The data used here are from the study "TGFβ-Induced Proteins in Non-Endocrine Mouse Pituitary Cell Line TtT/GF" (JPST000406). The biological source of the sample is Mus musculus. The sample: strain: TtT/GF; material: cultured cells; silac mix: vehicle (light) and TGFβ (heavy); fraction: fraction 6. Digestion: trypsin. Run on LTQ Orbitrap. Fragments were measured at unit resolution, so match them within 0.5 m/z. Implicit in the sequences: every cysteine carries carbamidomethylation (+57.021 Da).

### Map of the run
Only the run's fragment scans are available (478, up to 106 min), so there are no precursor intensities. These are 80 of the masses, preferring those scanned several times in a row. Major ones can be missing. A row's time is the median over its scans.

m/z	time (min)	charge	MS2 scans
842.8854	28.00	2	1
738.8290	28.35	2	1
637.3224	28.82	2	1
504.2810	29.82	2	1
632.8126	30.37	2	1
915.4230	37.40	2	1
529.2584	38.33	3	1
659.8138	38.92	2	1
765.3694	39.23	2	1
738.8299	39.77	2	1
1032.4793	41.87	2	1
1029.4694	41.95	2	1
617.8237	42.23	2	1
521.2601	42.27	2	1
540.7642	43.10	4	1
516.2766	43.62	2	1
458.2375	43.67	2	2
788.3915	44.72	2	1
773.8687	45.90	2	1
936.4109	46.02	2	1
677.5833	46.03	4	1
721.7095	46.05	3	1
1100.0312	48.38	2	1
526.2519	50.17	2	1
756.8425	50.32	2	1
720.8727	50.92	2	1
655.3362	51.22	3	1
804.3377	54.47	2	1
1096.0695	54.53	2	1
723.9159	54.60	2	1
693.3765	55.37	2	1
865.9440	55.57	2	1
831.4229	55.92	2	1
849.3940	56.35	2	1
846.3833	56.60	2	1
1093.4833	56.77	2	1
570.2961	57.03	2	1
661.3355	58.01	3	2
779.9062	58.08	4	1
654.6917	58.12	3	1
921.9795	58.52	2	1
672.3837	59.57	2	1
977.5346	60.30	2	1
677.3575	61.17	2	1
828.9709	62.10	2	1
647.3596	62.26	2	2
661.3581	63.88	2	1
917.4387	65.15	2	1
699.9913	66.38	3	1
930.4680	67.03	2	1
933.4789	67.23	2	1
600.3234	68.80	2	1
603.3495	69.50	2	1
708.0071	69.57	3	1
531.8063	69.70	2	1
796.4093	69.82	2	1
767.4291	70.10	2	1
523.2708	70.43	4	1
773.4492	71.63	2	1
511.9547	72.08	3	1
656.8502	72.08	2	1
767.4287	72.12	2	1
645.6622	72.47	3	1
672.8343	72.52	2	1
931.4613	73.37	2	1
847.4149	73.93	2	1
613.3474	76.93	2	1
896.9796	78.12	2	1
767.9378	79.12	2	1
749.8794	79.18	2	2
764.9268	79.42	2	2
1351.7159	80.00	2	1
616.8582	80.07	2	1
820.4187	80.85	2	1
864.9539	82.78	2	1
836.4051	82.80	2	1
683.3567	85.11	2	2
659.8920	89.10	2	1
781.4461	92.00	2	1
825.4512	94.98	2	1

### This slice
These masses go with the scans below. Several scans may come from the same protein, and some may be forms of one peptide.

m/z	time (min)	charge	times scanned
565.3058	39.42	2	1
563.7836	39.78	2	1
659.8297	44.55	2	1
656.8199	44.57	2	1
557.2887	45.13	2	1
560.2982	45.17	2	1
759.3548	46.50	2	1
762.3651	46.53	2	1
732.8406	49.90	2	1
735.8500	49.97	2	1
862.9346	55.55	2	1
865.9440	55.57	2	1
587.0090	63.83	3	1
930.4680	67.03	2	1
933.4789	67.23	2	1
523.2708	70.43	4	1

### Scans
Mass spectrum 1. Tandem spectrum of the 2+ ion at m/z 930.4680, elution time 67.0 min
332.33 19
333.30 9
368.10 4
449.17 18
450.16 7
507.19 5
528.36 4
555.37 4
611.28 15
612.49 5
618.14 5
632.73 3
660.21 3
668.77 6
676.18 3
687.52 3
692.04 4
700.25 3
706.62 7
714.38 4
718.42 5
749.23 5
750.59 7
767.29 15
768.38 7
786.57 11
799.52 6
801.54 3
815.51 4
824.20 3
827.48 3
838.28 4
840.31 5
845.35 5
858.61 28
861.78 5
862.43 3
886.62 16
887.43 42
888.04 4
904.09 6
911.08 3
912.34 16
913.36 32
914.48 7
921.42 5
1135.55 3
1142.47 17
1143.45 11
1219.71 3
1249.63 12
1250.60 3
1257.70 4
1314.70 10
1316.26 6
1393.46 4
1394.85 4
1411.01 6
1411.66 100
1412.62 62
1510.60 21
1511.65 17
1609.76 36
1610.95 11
Likeliest peptide: HLVVPGDTITTDTGFMR (prob. 99%)
Protein: Exosome complex component RRP4 (Exosc2, Q8VBV3)
Labelled peaks:
ion	m/z
b3-H2O	332.33
b4	449.17
b4+i	450.16
b5-H2O	528.36
y5	611.28
b7	718.42
b8-H2O	801.54
y7	827.48
p-H2O^2	921.42
y10	1142.47
y10+i	1143.45
b12	1249.63
b12+i	1250.60
y11	1257.70
y12	1314.70
y13	1411.66
y13+i	1412.62
y14	1510.60
y14+i	1511.65
y15	1609.76
y15+i	1610.95

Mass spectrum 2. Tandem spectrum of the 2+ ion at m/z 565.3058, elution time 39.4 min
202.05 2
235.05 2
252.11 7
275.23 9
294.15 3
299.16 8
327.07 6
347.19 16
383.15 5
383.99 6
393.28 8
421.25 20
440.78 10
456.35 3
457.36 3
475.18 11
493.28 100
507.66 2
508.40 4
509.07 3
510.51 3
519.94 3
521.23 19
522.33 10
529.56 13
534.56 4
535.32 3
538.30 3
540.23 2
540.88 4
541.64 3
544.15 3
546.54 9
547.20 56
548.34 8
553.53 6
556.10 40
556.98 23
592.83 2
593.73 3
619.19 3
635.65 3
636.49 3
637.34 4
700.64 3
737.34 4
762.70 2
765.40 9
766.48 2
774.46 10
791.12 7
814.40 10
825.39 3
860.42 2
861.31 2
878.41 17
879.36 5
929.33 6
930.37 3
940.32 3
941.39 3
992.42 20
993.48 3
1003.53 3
Likeliest peptide: HNLEQDLVR(+6.02) (prob. 99%)
Protein: Serine/threonine-protein kinase TAO1 (Taok1, Q5F2E8)
Labelled peaks:
ion	m/z
b2-NH3	235.05
b2	252.11
b3-H2O	347.19
y6^2	383.15
y3	393.28
b8^2	475.18
y4	508.40
p-H2O^2	556.10
y5	636.49
b6	737.34
y6	765.40
y6+i	766.48
y7-H2O	860.42
y7	878.41
y7+i	879.36
y8	992.42
y8+i	993.48

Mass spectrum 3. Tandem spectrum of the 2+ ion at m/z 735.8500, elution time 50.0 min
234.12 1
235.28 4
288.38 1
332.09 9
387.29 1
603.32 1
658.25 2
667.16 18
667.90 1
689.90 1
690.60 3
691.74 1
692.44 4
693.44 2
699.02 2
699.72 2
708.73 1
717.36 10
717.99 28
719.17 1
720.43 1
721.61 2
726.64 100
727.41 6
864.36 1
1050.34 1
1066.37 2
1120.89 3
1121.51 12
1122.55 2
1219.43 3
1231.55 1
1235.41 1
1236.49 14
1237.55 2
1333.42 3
Likeliest peptide: HPDASVNFSEFSK(+6.02) (prob. 99%)
Protein: High mobility group protein B1 (Hmgb1, P63158)
Labelled peaks:
ion	m/z
b2	235.28
b3-H2O	332.09
y12^2	667.16
p-H2O^2	726.64
b10-H2O	1066.37
y10	1121.51
y10+i	1122.55
y11-NH3	1219.43
y11	1236.49
y11+i	1237.55
y12	1333.42

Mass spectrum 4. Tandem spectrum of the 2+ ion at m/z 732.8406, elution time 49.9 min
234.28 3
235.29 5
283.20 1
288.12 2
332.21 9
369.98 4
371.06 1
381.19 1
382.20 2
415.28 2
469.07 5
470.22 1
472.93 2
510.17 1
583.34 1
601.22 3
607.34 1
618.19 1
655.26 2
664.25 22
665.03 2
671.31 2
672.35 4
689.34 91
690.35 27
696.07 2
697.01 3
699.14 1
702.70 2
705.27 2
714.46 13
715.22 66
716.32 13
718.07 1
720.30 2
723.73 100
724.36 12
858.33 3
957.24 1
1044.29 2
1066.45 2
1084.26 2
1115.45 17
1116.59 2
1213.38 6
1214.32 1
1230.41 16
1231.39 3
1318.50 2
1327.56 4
Compared with scan 3, the neutral mass is about 6.02 Da lighter. Recurring here: scan 3's b2. Shifted by that mass, divided by the ion's charge: that scan's y10 to 1115.45, y11 to 1230.41, y12 to 1327.56, y12^2 to 664.25.
Likeliest peptide: HPDASVNFSEFSK (prob. 99%)
Protein: High mobility group protein B1 (Hmgb1, P63158)
Labelled peaks:
ion	m/z
y2	234.28
b2	235.29
b3-H2O	332.21
y3	381.19
y4	510.17
y12-H2O^2	655.26
y12^2	664.25
p-H2O^2	723.73
y7	858.33
y9	1044.29
b10-H2O	1066.45
y10	1115.45
y10+i	1116.59
y11	1230.41
b12	1318.50
y12	1327.56

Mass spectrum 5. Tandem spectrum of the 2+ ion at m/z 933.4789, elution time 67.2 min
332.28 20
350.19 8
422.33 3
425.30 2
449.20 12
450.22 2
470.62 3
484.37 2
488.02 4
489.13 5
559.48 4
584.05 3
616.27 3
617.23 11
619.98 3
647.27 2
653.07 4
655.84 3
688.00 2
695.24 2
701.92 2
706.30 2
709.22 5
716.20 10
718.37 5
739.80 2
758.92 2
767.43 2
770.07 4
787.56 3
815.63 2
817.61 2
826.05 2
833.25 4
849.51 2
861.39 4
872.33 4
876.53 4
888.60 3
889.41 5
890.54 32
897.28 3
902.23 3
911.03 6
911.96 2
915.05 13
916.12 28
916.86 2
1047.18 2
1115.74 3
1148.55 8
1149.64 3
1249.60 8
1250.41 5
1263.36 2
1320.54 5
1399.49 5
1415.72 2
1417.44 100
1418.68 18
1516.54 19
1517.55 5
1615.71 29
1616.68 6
Compared with scan 1, this peptide measures about 6.02 Da heavier. The peaks in common include that scan's b4, b7 and b12. Moved by the same mass: scan 1's y5 to 617.23, y7 to 833.25, y10 to 1148.55, y12 to 1320.54, y13 to 1417.44.
Likeliest peptide: HLVVPGDTITTDTGFMR(+6.02) (prob. 99%)
Protein: Exosome complex component RRP4 (Exosc2, Q8VBV3)
Labelled peaks:
ion	m/z
b3-H2O	332.28
b3	350.19
b4	449.20
b4+i	450.22
y5	617.23
y13^2	709.22
b7	718.37
y14^2	758.92
y7	833.25
y10	1148.55
y10+i	1149.64
b12	1249.60
b12+i	1250.41
y12	1320.54
y13	1417.44
y14	1516.54
y14+i	1517.55
y15	1615.71
y15+i	1616.68

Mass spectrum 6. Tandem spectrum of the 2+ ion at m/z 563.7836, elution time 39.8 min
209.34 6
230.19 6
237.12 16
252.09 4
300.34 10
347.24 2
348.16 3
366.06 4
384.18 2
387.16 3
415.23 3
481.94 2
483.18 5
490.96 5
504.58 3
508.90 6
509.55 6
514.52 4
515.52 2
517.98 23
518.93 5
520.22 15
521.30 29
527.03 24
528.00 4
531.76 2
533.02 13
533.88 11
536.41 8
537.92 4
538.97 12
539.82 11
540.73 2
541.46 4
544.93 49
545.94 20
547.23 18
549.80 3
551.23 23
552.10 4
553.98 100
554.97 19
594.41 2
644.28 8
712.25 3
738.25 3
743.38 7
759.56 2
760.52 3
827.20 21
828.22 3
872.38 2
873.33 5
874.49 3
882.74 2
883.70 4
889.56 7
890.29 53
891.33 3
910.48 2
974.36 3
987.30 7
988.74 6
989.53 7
Likeliest peptide: HVFVGGDDFK(+6.02) (prob. 99%)
Protein: Inositol-3-phosphate synthase 1 (Isyna1, Q9JHU9)
Labelled peaks:
ion	m/z
b2	237.12
y2	300.34
b3-H2O	366.06
b3	384.18
y3	415.23
b4	483.18
y6	644.28
b7	712.25
y7	743.38
b8	827.20
b8+i	828.22
y8-H2O	872.38
y8-NH3	873.33
y8-NH3+i	874.49
y8	890.29
y8+i	891.33
b9	974.36
y9	989.53

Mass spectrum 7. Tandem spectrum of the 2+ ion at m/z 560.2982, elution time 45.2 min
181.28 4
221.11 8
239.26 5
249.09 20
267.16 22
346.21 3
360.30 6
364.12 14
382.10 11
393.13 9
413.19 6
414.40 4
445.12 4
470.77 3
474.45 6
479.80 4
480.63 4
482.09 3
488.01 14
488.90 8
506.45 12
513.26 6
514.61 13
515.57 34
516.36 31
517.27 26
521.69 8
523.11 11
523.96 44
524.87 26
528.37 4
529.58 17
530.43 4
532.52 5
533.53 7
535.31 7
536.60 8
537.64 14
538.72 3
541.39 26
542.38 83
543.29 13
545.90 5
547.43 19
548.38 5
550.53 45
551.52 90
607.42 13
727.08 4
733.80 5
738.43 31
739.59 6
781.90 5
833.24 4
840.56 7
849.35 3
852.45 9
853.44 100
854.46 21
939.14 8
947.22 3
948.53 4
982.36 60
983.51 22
Likeliest peptide: HEDMTLLVR(+6.02) (prob. 99%)
Protein: TGF-beta-activated kinase 1 and MAP3K7-binding protein 1 (Tab1, Q8CF89)
Labelled peaks:
ion	m/z
y1	181.28
b2-H2O	249.09
b2	267.16
b3-H2O	364.12
b3	382.10
y3	393.13
y4	506.45
b4	513.26
p-H2O^2	551.52
y5	607.42
y6	738.43
y6+i	739.59
b7	840.56
y7	853.44
y7+i	854.46
y8	982.36
y8+i	983.51

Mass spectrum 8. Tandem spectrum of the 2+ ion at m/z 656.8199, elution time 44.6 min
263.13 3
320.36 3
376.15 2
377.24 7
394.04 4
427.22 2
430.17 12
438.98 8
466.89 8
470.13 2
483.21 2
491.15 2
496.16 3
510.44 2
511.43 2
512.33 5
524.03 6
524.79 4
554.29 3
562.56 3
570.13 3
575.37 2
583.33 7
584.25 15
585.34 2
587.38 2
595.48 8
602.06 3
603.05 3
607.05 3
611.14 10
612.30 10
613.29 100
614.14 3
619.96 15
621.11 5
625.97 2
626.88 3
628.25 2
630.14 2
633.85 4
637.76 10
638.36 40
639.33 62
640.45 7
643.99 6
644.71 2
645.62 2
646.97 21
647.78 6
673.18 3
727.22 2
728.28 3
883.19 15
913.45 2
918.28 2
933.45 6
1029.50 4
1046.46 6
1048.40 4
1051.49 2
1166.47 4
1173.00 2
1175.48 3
Likeliest peptide: HEQFMPIPADK (prob. 90%)
Protein: Protein PRRC2C (Prrc2c, Q3TLH4)
Labelled peaks:
ion	m/z
y4	430.17
b10^2	584.25
b5	673.18
b7	883.19
y9-NH3	1029.50
y9	1046.46
b9	1051.49
b10	1166.47
y10	1175.48

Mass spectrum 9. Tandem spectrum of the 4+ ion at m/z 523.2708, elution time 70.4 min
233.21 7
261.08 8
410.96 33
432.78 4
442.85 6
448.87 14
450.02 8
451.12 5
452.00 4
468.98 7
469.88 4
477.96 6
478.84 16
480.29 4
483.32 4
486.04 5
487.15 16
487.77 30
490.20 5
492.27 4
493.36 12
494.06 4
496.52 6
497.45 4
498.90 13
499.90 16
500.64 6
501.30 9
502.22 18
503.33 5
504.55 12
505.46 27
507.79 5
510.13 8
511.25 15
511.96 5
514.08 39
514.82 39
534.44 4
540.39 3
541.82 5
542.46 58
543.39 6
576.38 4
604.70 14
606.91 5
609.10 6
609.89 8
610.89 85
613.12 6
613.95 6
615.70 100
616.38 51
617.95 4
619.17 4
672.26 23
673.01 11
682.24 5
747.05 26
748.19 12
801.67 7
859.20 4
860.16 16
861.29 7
Likeliest peptide: FIIDEELFGQTHQHELK(+6.02) (prob. 99%)
Protein: E3 ubiquitin-protein ligase NEDD4 (Nedd4, P46935)
Labelled peaks:
ion	m/z
a2	233.21
b2	261.08
y10^3	410.96
y11^3	448.87
b8^2	504.55
y8^2	514.08
y9^2	542.46
y15^3	610.89
y10^2	615.70
y11^2	672.26

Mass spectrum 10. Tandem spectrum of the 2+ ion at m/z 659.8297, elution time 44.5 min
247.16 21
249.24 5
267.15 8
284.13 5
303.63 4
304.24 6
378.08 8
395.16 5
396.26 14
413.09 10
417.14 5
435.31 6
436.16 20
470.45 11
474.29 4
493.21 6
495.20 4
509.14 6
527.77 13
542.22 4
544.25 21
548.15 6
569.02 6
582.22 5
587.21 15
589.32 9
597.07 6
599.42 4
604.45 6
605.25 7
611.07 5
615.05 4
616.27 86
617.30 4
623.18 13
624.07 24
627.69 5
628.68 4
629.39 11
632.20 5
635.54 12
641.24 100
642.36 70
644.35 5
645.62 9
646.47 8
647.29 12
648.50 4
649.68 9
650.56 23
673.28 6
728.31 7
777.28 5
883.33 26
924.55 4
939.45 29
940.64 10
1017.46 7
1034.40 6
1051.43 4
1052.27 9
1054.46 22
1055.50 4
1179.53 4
Against scan 8, the neutral mass is about 6.02 Da heavier. Shared peaks include that scan's b5, b7 and b9. Shifted by that mass: that scan's y4 to 436.16, y9 to 1052.27.
Likeliest peptide: HEQFMPIPADK(+6.02) (prob. 99%)
Protein: Protein PRRC2C (Prrc2c, Q3TLH4)
Labelled peaks:
ion	m/z
b2	267.15
b3-NH3	378.08
b3	395.16
y4	436.16
b4	542.22
y6-NH3	629.39
p-H2O^2	650.56
b5	673.28
y7	777.28
b7	883.33
y8	924.55
b9	1051.43
y9	1052.27

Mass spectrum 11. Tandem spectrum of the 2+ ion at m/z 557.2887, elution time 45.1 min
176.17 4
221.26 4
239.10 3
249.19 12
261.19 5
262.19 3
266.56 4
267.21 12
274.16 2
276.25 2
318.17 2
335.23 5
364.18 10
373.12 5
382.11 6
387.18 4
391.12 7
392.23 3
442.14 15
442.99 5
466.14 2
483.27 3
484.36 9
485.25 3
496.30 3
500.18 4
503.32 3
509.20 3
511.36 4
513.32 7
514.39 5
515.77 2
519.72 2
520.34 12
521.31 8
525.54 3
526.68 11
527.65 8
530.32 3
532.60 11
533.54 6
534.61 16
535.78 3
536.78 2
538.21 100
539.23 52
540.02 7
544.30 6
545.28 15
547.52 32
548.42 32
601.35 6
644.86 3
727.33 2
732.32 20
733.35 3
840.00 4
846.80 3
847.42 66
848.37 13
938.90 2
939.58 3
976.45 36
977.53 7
Compared with scan 7, the neutral mass is about 6.02 Da lighter. Recurring here: that scan's b2 and b3. Moved by the same mass: that scan's y3 to 387.18, y5 to 601.35, y6 to 732.32, y7 to 847.42, y8 to 976.45.
Likeliest peptide: HEDMTLLVR (prob. 99%)
Protein: TGF-beta-activated kinase 1 and MAP3K7-binding protein 1 (Tab1, Q8CF89)
Labelled peaks:
ion	m/z
a2	239.10
b2-H2O	249.19
b2	267.21
y2	274.16
b6^2 or b3-H2O	364.18
b3	382.11
y3	387.18
y4-NH3	483.27
y5	601.35
b6	727.33
y6	732.32
y6+i	733.35
y7	847.42
y7+i	848.37
y8	976.45
y8+i	977.53

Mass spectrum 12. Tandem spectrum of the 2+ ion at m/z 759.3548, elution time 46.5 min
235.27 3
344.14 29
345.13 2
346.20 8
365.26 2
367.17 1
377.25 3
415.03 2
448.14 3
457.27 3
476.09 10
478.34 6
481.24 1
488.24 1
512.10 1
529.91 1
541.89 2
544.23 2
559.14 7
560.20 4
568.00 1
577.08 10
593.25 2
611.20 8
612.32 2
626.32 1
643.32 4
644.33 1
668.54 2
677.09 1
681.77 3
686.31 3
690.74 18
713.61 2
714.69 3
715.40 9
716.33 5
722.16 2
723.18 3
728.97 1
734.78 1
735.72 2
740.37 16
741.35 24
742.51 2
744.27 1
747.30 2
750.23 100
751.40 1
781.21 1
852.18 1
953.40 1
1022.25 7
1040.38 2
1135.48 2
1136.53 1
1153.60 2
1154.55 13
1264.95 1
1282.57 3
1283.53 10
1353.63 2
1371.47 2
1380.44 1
Likeliest peptide: HPESNTAGMDIFAK (prob. 99%)
Protein: Chloride intracellular channel protein 4 (Clic4, Q9QYB1)
Labelled peaks:
ion	m/z
b2	235.27
b3-H2O	346.20
y3	365.26
y4	478.34
y5	593.25
b13^2	686.31
y13^2	690.74
p-H2O^2	750.23
b10-H2O	1022.25
b11-H2O	1135.48
b11	1153.60
y11	1154.55
b12-H2O	1282.57
y12 or b12-NH3	1283.53
b13-H2O	1353.63

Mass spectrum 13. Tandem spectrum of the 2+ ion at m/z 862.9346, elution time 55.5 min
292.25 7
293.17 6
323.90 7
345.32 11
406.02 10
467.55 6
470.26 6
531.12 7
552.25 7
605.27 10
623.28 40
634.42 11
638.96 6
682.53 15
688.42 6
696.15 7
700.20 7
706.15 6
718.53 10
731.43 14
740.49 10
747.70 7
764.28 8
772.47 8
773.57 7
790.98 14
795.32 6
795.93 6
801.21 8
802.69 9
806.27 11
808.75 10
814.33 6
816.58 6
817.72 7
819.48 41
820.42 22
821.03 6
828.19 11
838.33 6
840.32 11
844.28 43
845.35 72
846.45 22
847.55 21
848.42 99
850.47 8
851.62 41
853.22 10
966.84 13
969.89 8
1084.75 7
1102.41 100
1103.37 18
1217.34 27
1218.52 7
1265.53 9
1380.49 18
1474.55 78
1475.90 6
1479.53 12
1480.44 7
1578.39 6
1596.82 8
Likeliest peptide: HIGSIDPTCNVADVVK (prob. 99%)
Protein: [Pyruvate dehydrogenase (acetyl-transferring)] kinase isozyme 3, mitochondrial (Pdk3, Q922H2)
Labelled peaks:
ion	m/z
y3	345.32
y5	531.12
b6-H2O	605.27
b6	623.28
y13-H2O^2	700.20
b14^2	740.49
y10	1102.41
y10+i	1103.37
y11	1217.34
y11+i	1218.52
b12	1265.53
b13	1380.49
y14	1474.55
b14	1479.53
b14+i	1480.44

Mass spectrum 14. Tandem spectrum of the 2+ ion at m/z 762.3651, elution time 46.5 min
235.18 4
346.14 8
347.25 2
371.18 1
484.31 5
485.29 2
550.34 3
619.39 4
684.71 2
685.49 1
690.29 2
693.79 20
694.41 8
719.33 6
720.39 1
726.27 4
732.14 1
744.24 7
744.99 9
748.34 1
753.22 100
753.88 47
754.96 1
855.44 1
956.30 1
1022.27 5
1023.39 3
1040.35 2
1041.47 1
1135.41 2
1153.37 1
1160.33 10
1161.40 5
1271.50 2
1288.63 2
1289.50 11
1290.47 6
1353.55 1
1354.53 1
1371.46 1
Compared with scan 12, the neutral mass is about 6.02 Da heavier. Shared peaks include scan 12's b2. Moved by the same mass, divided by the ion's charge: that scan's y3 to 371.18, y4 to 484.31, y11 to 1160.33, y13^2 to 693.79.
Likeliest peptide: HPESNTAGMDIFAK(+6.02) (prob. 90%)
Protein: Chloride intracellular channel protein 4 (Clic4, Q9QYB1)
Labelled peaks:
ion	m/z
b2	235.18
b3-H2O	346.14
y3	371.18
y4	484.31
y4+i	485.29
y13-H2O^2	684.71
y13^2	693.79
b7-H2O	719.33
p-H2O^2	753.22
b10-H2O	1022.27
b10	1040.35
b10+i	1041.47
y11	1160.33
y11+i	1161.40
y12	1289.50
y12+i	1290.47

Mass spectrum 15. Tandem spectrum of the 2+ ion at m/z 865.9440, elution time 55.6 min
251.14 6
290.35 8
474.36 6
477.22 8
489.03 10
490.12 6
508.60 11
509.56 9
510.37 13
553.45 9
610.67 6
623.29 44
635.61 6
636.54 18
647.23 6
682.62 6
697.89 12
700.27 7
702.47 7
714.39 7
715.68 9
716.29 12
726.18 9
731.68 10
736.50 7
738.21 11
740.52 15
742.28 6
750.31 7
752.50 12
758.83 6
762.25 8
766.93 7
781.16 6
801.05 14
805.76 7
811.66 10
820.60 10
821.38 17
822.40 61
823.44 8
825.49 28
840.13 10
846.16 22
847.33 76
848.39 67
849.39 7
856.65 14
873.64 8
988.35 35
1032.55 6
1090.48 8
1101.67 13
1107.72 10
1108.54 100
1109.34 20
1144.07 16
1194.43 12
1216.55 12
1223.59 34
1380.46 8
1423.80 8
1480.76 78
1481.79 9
Against scan 13, this peptide measures about 6.02 Da heavier. The peaks in common include scan 13's b6, b13 and b14^2. Shifted by that mass: that scan's y10 to 1108.54, y11 to 1223.59, y14 to 1480.76.
Likeliest peptide: HIGSIDPTCNVADVVK(+6.02) (prob. 99%)
Protein: [Pyruvate dehydrogenase (acetyl-transferring)] kinase isozyme 3, mitochondrial (Pdk3, Q922H2)
Labelled peaks:
ion	m/z
b2	251.14
b6	623.29
y6	636.54
b7-H2O	702.47
b14^2	740.52
y7	750.31
b8	821.38
y10-H2O	1090.48
y10	1108.54
b11	1194.43
y11	1223.59
b13	1380.46
y13	1423.80
y14	1480.76
y14+i	1481.79

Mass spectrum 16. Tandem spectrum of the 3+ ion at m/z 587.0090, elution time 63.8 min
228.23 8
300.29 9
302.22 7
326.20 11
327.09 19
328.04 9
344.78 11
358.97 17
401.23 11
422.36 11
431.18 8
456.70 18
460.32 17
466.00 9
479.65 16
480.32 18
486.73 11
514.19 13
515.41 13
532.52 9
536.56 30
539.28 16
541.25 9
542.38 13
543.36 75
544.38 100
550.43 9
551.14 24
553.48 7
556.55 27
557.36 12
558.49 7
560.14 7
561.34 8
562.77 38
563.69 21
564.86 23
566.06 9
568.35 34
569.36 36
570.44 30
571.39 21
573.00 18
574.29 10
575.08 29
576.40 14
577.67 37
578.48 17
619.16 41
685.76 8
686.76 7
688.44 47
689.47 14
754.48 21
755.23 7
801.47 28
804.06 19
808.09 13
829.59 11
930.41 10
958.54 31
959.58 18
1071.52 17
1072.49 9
Likeliest peptide: VR(+6.02)EEVPLELVEAHVK(+6.02) (prob. 99%)
Protein: SWI/SNF complex subunit SMARCC1 (Smarcc1, P97496)
Labelled peaks:
ion	m/z
y6^2	344.78
b6^2	358.97
y7^2	401.23
y4	460.32
y8^2	466.00
b8^2	479.65
b9^2 or b14^3	536.56
b5	619.16
b12^2	685.76
y6	688.44
y6+i	689.47
b13^2	754.48
y7	801.47
b14^2	804.06
b7	829.59
y8	930.41
b8	958.54
b8+i	959.58
b9	1071.52
b9+i	1072.49

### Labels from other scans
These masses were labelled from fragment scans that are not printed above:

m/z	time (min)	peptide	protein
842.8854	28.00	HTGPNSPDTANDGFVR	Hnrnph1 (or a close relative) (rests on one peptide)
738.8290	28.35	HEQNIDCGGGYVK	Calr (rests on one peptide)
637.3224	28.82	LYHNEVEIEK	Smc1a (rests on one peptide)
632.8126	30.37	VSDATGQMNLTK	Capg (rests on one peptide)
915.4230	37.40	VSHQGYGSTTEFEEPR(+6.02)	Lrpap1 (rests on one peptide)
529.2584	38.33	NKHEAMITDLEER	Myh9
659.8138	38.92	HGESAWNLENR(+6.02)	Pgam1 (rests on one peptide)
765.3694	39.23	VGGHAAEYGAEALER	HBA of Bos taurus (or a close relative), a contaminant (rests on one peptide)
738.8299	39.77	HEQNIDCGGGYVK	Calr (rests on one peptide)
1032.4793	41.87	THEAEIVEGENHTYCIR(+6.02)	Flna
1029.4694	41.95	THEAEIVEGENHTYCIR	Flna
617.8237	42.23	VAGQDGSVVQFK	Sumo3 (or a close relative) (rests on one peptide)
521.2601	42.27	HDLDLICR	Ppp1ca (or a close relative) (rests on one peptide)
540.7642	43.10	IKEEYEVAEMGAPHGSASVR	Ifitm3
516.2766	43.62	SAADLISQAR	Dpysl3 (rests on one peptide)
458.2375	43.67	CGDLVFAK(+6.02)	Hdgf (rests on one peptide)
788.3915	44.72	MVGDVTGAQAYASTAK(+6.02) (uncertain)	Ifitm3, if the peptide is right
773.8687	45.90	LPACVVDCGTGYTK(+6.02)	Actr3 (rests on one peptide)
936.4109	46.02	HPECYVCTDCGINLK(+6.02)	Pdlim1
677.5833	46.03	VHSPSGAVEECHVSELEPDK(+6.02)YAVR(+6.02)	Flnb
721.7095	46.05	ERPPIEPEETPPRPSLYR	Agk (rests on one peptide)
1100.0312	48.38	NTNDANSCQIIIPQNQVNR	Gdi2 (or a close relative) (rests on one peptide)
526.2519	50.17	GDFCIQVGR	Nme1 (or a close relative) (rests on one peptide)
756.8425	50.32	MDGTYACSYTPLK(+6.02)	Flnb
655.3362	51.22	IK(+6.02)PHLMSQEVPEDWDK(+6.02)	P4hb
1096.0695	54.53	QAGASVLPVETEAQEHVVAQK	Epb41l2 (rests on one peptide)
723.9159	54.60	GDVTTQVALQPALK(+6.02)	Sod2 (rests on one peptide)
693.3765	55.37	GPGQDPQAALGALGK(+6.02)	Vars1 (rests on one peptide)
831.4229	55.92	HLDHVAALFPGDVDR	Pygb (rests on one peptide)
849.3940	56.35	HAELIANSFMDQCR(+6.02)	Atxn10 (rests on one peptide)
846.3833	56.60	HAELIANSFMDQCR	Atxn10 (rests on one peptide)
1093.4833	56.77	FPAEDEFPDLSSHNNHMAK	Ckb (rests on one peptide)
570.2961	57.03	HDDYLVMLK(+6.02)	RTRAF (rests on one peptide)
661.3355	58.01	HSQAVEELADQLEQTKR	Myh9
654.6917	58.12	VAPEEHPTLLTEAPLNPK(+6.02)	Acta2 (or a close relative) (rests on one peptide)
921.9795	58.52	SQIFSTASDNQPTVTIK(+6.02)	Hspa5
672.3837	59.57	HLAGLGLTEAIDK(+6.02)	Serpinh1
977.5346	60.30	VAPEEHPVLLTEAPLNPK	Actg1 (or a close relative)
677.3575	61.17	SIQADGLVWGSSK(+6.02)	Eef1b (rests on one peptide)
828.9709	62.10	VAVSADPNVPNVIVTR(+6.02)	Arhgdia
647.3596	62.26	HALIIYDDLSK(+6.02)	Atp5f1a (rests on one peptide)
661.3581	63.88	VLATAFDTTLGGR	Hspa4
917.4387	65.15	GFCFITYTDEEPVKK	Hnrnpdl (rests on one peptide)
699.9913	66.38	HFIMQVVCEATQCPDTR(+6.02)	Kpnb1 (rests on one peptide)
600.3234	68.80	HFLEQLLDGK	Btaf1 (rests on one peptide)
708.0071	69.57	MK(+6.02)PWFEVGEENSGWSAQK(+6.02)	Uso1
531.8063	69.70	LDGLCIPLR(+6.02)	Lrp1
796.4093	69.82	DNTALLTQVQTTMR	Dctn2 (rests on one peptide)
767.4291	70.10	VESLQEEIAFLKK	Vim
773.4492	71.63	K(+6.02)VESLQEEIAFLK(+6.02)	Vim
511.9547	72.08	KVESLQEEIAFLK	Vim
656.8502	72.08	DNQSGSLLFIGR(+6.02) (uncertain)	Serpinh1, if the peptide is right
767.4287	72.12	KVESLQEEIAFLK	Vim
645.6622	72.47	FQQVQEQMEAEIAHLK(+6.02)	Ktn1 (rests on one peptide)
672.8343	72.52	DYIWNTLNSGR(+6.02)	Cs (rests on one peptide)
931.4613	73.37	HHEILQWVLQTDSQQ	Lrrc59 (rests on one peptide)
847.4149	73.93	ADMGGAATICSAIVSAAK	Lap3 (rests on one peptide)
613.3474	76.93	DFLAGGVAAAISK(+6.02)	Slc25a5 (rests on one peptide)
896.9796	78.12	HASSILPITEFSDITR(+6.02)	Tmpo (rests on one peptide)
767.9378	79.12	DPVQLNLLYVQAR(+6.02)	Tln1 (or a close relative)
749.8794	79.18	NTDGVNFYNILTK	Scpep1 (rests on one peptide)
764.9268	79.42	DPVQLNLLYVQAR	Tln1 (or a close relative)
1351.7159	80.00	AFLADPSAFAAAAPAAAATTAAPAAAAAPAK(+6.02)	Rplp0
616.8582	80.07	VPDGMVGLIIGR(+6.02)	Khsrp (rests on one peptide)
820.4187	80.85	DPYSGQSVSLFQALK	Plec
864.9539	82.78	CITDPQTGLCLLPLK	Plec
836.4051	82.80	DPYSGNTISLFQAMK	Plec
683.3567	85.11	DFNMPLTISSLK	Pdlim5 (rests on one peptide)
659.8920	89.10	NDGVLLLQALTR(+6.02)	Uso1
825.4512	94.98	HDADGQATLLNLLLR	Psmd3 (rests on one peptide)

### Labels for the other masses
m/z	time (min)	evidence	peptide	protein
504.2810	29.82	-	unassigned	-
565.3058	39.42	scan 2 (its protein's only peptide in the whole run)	HNLEQDLVR(+6.02)	Taok1 (rests on one peptide)
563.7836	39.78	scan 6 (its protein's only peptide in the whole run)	HVFVGGDDFK(+6.02)	Isyna1 (rests on one peptide)
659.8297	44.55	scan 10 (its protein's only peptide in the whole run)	HEQFMPIPADK(+6.02)	Prrc2c (rests on one peptide)
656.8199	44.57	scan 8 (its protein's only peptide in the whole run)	HEQFMPIPADK	Prrc2c (rests on one peptide)
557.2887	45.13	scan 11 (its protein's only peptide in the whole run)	HEDMTLLVR	Tab1 (rests on one peptide)
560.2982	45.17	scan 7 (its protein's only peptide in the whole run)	HEDMTLLVR(+6.02)	Tab1 (rests on one peptide)
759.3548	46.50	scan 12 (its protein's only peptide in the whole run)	HPESNTAGMDIFAK	Clic4 (rests on one peptide)
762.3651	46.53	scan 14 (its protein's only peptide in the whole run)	HPESNTAGMDIFAK(+6.02)	Clic4 (rests on one peptide)
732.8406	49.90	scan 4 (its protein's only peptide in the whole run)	HPDASVNFSEFSK	Hmgb1 (rests on one peptide)
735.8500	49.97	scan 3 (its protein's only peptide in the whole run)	HPDASVNFSEFSK(+6.02)	Hmgb1 (rests on one peptide)
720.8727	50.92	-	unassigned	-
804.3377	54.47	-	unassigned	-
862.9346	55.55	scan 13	HIGSIDPTCNVADVVK	Pdk3
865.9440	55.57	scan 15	HIGSIDPTCNVADVVK(+6.02)	Pdk3
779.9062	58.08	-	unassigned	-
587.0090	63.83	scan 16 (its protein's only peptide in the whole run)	VR(+6.02)EEVPLELVEAHVK(+6.02)	Smarcc1 (rests on one peptide)
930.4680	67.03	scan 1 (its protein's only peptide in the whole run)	HLVVPGDTITTDTGFMR	Exosc2 (rests on one peptide)
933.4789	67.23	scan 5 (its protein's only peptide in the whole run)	HLVVPGDTITTDTGFMR(+6.02)	Exosc2 (rests on one peptide)
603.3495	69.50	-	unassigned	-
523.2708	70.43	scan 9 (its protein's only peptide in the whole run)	FIIDEELFGQTHQHELK(+6.02)	Nedd4 (rests on one peptide)
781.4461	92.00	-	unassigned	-